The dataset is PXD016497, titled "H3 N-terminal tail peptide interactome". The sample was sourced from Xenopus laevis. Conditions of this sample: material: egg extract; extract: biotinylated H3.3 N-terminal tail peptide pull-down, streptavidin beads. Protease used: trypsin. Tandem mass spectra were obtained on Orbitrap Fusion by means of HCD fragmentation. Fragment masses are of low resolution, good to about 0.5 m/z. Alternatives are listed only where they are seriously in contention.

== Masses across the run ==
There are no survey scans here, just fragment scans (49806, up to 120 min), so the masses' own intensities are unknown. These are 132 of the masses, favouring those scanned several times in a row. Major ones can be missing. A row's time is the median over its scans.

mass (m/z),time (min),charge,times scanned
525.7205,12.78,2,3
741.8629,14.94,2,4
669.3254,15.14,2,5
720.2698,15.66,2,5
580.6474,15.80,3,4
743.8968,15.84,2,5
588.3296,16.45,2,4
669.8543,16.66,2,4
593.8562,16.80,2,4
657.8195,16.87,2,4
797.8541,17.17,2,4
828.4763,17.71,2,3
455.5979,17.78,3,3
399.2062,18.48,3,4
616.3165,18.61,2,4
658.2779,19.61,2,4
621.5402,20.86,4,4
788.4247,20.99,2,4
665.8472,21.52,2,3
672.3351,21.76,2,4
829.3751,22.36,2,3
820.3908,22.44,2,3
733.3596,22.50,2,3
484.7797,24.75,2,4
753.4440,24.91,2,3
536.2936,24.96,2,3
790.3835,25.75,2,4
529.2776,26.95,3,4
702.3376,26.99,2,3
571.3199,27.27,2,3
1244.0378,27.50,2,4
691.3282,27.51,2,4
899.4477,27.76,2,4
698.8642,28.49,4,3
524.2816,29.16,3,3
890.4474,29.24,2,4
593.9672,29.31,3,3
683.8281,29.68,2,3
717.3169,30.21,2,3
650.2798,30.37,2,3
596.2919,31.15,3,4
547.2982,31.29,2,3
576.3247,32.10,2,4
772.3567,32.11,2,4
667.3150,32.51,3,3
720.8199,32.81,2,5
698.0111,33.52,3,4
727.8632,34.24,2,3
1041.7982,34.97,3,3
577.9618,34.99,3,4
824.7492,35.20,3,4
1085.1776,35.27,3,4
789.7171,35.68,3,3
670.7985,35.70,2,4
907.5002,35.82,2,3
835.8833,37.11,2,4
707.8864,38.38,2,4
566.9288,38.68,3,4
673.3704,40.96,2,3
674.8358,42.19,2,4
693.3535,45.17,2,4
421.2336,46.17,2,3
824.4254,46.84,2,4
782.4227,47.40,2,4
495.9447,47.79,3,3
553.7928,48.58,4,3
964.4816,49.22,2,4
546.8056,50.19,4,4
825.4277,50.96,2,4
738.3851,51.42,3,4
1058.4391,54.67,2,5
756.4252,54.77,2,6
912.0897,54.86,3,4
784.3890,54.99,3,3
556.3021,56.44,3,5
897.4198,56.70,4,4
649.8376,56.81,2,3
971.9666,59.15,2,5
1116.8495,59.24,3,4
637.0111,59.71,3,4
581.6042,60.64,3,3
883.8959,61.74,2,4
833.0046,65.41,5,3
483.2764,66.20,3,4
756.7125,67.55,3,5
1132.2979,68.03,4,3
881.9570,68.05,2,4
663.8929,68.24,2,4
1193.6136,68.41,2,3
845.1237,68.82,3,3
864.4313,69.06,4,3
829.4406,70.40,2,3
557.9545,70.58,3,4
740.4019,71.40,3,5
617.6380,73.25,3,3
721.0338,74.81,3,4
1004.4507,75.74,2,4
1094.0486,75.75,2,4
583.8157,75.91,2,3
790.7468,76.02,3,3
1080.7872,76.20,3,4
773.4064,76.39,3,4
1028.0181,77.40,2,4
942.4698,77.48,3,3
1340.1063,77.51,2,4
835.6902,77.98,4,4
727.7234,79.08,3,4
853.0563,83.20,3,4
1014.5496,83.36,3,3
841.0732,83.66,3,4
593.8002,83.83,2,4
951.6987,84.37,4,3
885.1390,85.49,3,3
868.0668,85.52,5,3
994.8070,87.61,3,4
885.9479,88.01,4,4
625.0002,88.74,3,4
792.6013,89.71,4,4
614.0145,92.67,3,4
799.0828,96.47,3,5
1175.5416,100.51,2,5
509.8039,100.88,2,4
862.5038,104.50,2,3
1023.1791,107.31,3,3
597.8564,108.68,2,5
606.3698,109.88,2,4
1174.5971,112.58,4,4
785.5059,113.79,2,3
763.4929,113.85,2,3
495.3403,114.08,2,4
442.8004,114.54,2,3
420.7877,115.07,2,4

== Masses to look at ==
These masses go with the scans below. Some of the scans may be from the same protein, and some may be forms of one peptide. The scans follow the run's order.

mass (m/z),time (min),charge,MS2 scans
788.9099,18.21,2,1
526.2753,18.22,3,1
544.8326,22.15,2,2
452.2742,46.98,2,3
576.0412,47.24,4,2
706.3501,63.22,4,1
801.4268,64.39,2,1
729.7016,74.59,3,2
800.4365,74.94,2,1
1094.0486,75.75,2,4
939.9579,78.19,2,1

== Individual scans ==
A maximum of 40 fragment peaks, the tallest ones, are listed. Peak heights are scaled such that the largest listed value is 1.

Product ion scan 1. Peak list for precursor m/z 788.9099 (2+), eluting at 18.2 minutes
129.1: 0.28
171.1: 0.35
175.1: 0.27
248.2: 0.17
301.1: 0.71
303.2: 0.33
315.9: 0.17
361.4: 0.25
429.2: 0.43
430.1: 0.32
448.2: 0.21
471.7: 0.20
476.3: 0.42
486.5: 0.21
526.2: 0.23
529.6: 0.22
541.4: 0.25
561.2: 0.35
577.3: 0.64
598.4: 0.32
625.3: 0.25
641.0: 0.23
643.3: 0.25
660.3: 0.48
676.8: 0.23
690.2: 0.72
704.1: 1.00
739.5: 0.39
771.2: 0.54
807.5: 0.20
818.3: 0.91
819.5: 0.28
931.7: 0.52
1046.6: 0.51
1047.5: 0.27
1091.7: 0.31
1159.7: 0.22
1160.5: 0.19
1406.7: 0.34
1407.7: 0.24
Candidate sequences:
#1 VASGCLDINSSVKGAR (near certain, 99%)
From: Propionyl-CoA carboxylase beta chain, mitochondrial (XELAEV_18027978mg, A0A974CYU0)
Assignments: b2 (171.1), y1 (175.1), y3 (303.2), y13++ (660.3), y14++ (704.1), y15++ (739.5), y8 (818.3), y8 13C (819.5), y9 (931.7), y10 (1046.6), b11 (1047.5), y11 (1159.7), y11 13C (1160.5), y14 (1406.7), y14 13C (1407.7)

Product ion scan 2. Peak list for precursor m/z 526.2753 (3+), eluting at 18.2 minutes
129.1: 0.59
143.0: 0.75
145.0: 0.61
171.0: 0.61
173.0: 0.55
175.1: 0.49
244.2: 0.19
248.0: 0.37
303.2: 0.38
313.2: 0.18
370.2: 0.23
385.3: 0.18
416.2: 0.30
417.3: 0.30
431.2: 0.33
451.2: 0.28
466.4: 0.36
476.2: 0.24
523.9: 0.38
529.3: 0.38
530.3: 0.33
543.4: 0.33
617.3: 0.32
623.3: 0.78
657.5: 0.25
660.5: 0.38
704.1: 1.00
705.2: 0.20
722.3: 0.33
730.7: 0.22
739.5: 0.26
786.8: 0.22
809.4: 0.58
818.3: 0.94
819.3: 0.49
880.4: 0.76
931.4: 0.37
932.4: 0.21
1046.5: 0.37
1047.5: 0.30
The same neutral mass as scan 1, in a different charge state and at about the same time. The peaks in common include scan 1's y1, y3, y8, y9, y10, y13++, y14++ and y15++.
Candidate sequences:
#1 VASGCLDINSSVKGAR (near certain, 99%)
From: Propionyl-CoA carboxylase beta chain, mitochondrial (XELAEV_18027978mg, A0A974CYU0)
Assignments: a2 (143.0), b2 (171.0), y1 (175.1), y3 (303.2), y4 (431.2), y9++ (466.4), y10++ (523.9), y5 (530.3), y6 (617.3), b14-H2O++ (657.5), y13++ (660.5), y14++ (704.1), y15-NH3++ or y15-H2O++ (730.7), y15++ (739.5), y8 (818.3), y8 13C (819.3), y9 (931.4), y9 13C (932.4), y10 (1046.5), y10 13C (1047.5)

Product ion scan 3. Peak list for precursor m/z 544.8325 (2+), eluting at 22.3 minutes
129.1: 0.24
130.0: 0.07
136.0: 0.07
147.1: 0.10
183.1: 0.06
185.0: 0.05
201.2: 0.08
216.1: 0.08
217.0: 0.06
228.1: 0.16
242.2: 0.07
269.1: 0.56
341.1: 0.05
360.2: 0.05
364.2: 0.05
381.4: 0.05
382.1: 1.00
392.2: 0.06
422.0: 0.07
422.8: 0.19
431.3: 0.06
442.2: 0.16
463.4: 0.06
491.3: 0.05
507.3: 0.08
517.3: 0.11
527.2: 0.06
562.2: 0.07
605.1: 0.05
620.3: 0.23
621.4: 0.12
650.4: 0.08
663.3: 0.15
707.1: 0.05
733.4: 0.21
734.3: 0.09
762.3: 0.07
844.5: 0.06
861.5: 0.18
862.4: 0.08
Candidate sequences:
#1 GAVQIIFRGK (near certain, 99%)
From: Propionyl-CoA carboxylase beta chain, mitochondrial (XELAEV_18027978mg, A0A974CYU0)
Assignments: b2 or y1-H2O (129.1), y1 (147.1), b3 (228.1), y3 (360.2), y7++ (431.3), y4 (507.3), y5 (620.3), y5 13C (621.4), y6 (733.4), y6 13C (734.3), y7-NH3 (844.5), y7 (861.5), y7 13C (862.4)

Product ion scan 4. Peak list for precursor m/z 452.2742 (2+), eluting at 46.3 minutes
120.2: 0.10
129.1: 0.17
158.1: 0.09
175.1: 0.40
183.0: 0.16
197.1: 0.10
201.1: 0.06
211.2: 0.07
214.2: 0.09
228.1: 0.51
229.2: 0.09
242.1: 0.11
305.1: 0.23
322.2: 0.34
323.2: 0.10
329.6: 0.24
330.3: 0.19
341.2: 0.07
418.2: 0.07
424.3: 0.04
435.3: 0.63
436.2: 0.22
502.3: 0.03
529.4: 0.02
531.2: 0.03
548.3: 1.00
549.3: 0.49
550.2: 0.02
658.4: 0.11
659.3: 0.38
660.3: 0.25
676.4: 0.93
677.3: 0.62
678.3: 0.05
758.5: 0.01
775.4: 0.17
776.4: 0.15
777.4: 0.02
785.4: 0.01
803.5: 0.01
Relative to scan 3, this peptide measures about 185.12 Da lighter. The peaks in common include scan 3's b3. Moved by the same mass: scan 3's y3 to 175.1 (y1 here), y4 to 322.2 (y2 here), y5 to 435.3 (y3 here), y6 to 548.3 (y4 here), y7 to 676.4 (y5 here).
Candidate sequences:
#1 GAVQIIFR (near certain, 99%)
From: Propionyl-CoA carboxylase beta chain, mitochondrial (XELAEV_18027978mg, A0A974CYU0)
Assignments: imm F (120.2), b2 (129.1), y1-NH3 (158.1), y1 (175.1), b3-NH3 (211.2), b3 (228.1), y2-NH3 (305.1), y2 (322.2), y3-NH3 (418.2), y3 (435.3), y3 13C (436.2), y4-NH3 (531.2), y4 (548.3), y5-H2O (658.4), y5-NH3 (659.3), y5 (676.4), y6-NH3 (758.5), y6 (775.4)

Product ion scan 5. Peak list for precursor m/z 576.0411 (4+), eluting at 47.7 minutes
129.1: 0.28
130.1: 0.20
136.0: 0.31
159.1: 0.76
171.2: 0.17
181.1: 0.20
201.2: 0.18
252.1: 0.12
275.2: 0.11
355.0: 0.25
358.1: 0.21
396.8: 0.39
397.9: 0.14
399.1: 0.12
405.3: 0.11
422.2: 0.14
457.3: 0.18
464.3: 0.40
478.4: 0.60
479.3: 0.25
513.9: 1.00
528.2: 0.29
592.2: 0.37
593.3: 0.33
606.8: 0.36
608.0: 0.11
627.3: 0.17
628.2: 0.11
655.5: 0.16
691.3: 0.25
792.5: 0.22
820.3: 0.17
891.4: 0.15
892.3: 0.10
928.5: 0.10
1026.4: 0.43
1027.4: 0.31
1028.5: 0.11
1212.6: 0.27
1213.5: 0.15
Candidate sequences:
#1 HLRGDVNYAWPTAEVAVM(ox)GAK (near certain, 99%)
From: Propionyl-CoA carboxylase beta chain, mitochondrial (XELAEV_18027978mg, A0A974CYU0)
Assignments: y1-H2O (129.1), imm Y (136.0), imm W (159.1), y2-NH3 (201.2), y3 (275.2), b7++ (396.8), y4 (422.2), b4 (464.3), b8++ (478.4), b9++ (513.9), y6 (592.2), b10++ (606.8), b17+++ (627.3), b11++ (655.5), y7 (691.3), b7 (792.5), y8 (820.3), y9 (891.4), y9 13C (892.3), b9 or y19++ (1026.4), b10 (1212.6), b10 13C (1213.5)

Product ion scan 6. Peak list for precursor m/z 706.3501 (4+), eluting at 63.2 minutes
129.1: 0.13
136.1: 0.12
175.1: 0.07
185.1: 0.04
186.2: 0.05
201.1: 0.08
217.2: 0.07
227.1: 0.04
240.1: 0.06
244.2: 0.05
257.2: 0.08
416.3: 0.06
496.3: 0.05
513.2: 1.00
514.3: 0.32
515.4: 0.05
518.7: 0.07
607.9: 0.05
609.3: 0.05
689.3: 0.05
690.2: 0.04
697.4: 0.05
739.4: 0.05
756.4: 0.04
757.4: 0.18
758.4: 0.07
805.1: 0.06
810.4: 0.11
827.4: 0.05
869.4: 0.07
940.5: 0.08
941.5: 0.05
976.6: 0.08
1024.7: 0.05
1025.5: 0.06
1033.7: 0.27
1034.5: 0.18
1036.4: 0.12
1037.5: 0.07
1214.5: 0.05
Candidate sequences:
#1 GKQNQAEAEEEYVEKFANPFPAAVR (near certain, 99%)
From: Propionyl-CoA carboxylase beta chain, mitochondrial (XELAEV_18027978mg, A0A974CYU0)
Assignments: imm Y (136.1), y1 (175.1), b2 (186.2), y5++ or y2-NH3 (257.2), y4 (416.3), y5-NH3 (496.3), y5 (513.2), y5 13C (514.3), b11++ (607.9), y7 (757.4), y7 13C (758.4), y14++ (805.1), b8-NH3 (810.4), b8 (827.4), y15++ (869.4), b17++ (976.6), b18++ (1033.7), b11 (1214.5)

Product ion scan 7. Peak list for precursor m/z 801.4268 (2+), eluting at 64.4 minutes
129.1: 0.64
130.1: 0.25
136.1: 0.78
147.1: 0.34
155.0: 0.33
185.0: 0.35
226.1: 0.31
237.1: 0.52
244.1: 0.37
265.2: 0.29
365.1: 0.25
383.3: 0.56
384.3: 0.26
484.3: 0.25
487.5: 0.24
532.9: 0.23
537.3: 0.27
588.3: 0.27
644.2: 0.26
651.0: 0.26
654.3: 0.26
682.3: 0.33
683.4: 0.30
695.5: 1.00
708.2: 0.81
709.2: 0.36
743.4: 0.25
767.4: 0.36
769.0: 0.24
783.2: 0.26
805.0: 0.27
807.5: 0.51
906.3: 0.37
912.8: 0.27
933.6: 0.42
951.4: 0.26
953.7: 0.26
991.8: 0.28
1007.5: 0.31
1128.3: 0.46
Candidate sequences:
#1 LVPGLDTVVPM(ox)ESTK (near certain, 99%)
From: Propionyl-CoA carboxylase beta chain, mitochondrial (XELAEV_18027978mg, A0A974CYU0)
Assignments: y1-H2O (129.1), y1 (147.1), a2 (185.0), y13++ (695.5), y6 (708.2), y6 13C (709.2), y7 (807.5), y8 (906.3), b10 (991.8), y9 (1007.5)

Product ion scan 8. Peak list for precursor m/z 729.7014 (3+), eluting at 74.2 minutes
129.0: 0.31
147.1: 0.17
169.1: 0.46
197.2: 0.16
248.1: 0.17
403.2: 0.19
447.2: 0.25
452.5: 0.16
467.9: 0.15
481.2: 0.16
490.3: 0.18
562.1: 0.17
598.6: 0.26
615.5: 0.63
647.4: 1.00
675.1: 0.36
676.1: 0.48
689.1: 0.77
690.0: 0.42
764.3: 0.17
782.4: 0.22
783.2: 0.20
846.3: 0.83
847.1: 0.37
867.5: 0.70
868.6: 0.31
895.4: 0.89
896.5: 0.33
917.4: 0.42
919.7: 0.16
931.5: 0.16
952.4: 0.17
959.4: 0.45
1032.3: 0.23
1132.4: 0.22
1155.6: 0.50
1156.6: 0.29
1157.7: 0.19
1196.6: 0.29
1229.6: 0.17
Candidate sequences:
#1 IMDQAVM(ox)VGAPVIGLNDSGGAR (likely, 65%)
#2 IM(ox)DQAVMVGAPVIGLNDSGGAR (long shot, 20%)
From: Propionyl-CoA carboxylase beta chain, mitochondrial (XELAEV_18027978mg, A0A974CYU0)
Assignments for the first candidate: b7++ (403.2), y5 (447.2), b9++ (481.2), y6 (562.1), y7 (676.1), y9 (846.3), y9 13C (847.1), y10 (959.4), b10 (1032.3), y12 (1155.6), y12 13C (1156.6)

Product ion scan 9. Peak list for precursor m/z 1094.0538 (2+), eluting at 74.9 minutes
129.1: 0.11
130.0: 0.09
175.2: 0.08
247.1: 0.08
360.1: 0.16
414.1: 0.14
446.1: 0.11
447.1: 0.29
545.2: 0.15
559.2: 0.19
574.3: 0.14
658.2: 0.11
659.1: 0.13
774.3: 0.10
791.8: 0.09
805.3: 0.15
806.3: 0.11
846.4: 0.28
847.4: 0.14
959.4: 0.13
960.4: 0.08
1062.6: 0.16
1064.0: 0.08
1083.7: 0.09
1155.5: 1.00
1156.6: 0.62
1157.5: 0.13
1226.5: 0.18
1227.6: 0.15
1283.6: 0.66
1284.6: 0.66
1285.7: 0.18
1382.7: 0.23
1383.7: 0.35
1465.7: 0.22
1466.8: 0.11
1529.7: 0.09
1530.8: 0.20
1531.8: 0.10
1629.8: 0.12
Candidate sequences:
#1 IMDQAVM(ox)VGAPVIGLNDSGGAR (near certain, 99%)
From: Propionyl-CoA carboxylase beta chain, mitochondrial (XELAEV_18027978mg, A0A974CYU0)
Assignments: y1 (175.2), y4 or b3 (360.1), y5 (447.1), y6-NH3 (545.2), b5 (559.2), b6 (658.2), y7-NH3 (659.1), b7 (805.3), y9 (846.4), y9 13C (847.4), y10 (959.4), y10 13C (960.4), y12 (1155.5), y12 13C (1156.6), y13 (1226.5), y13 13C (1227.6), y14 (1283.6), y14 13C (1284.6), y15 (1382.7), y16 (1529.7)

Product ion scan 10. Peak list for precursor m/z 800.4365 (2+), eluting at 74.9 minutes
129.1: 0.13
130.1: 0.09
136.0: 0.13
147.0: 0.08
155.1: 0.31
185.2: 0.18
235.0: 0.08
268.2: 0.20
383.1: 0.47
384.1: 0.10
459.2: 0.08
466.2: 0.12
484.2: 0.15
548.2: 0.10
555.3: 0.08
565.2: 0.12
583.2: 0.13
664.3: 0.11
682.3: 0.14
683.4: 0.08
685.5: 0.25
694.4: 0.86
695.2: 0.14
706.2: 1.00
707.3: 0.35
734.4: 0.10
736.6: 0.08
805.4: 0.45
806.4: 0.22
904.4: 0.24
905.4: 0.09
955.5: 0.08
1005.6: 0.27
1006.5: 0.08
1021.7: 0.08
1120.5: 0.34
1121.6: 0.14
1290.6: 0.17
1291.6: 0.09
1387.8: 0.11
Candidate sequences:
#1 LVPGLDTVVPMETTK (near certain, 99%)
From: a variant or close relative of Propionyl-CoA carboxylase beta chain, mitochondrial (XELAEV_18027978mg, A0A974CYU0)
Assignments: y1-H2O (129.1), y1 (147.0), a2 (185.2), y13-H2O++ (685.5), y13++ (694.4), y6 (706.2), y6 13C (707.3), y7 (805.4), y7 13C (806.4), y8 (904.4), y8 13C (905.4), y9 (1005.6), y9 13C (1006.5), y10 (1120.5), y10 13C (1121.6), y12 (1290.6), y12 13C (1291.6), y13 (1387.8)

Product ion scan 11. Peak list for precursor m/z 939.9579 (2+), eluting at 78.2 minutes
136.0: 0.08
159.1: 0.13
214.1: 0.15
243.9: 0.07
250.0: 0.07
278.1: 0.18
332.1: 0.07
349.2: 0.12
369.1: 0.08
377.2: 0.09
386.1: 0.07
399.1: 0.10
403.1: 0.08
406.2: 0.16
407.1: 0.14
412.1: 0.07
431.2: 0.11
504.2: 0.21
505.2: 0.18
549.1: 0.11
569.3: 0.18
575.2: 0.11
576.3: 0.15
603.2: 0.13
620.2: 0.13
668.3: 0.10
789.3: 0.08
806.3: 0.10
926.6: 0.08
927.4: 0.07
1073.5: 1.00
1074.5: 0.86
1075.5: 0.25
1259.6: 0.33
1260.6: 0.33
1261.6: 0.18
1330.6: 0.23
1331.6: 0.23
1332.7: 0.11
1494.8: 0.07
Candidate sequences:
#1 GDVNYAWPTAEVAVMGAK (very likely, 90%)
From: Propionyl-CoA carboxylase beta chain, mitochondrial (XELAEV_18027978mg, A0A974CYU0)
Assignments: imm Y (136.0), imm W (159.1), b4-NH3 (369.1), b4 (386.1), y4 (406.2), y5 (505.2), b5 (549.1), y6 (576.3), b6-NH3 (603.2), b6 (620.2), b7-NH3 (789.3), b7 (806.3), y11 (1073.5), y11 13C (1074.5), b10 (1075.5), y12 (1259.6), y12 13C (1260.6), y13 (1330.6), y13 13C (1331.6)

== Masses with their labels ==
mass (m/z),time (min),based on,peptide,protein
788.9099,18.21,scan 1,VASGCLDINSSVKGAR,"Propionyl-CoA carboxylase beta chain, mitochondrial (A0A974CYU0)"
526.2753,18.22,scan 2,VASGCLDINSSVKGAR,"Propionyl-CoA carboxylase beta chain, mitochondrial (A0A974CYU0)"
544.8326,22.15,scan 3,GAVQIIFRGK,"Propionyl-CoA carboxylase beta chain, mitochondrial (A0A974CYU0)"
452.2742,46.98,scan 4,GAVQIIFR,"Propionyl-CoA carboxylase beta chain, mitochondrial (A0A974CYU0)"
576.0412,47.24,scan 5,HLRGDVNYAWPTAEVAVM(ox)GAK,"Propionyl-CoA carboxylase beta chain, mitochondrial (A0A974CYU0)"
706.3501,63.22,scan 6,GKQNQAEAEEEYVEKFANPFPAAVR,"Propionyl-CoA carboxylase beta chain, mitochondrial (A0A974CYU0)"
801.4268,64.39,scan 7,LVPGLDTVVPM(ox)ESTK,"Propionyl-CoA carboxylase beta chain, mitochondrial (A0A974CYU0)"
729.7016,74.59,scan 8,IMDQAVM(ox)VGAPVIGLNDSGGAR (site uncertain),"Propionyl-CoA carboxylase beta chain, mitochondrial (A0A974CYU0)"
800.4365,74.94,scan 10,LVPGLDTVVPMETTK,"a variant or close relative of Propionyl-CoA carboxylase beta chain, mitochondrial (A0A974CYU0)"
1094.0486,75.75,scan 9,IMDQAVM(ox)VGAPVIGLNDSGGAR,"Propionyl-CoA carboxylase beta chain, mitochondrial (A0A974CYU0)"
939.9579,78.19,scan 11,GDVNYAWPTAEVAVMGAK,"Propionyl-CoA carboxylase beta chain, mitochondrial (A0A974CYU0)"

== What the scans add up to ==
- Scans 1, 2, 3, 4, 5, 6, 7, 8, 9, 10 and 11: 9 peptides of Propionyl-CoA carboxylase beta chain, mitochondrial (XELAEV_18027978mg, A0A974CYU0) or of its close relatives.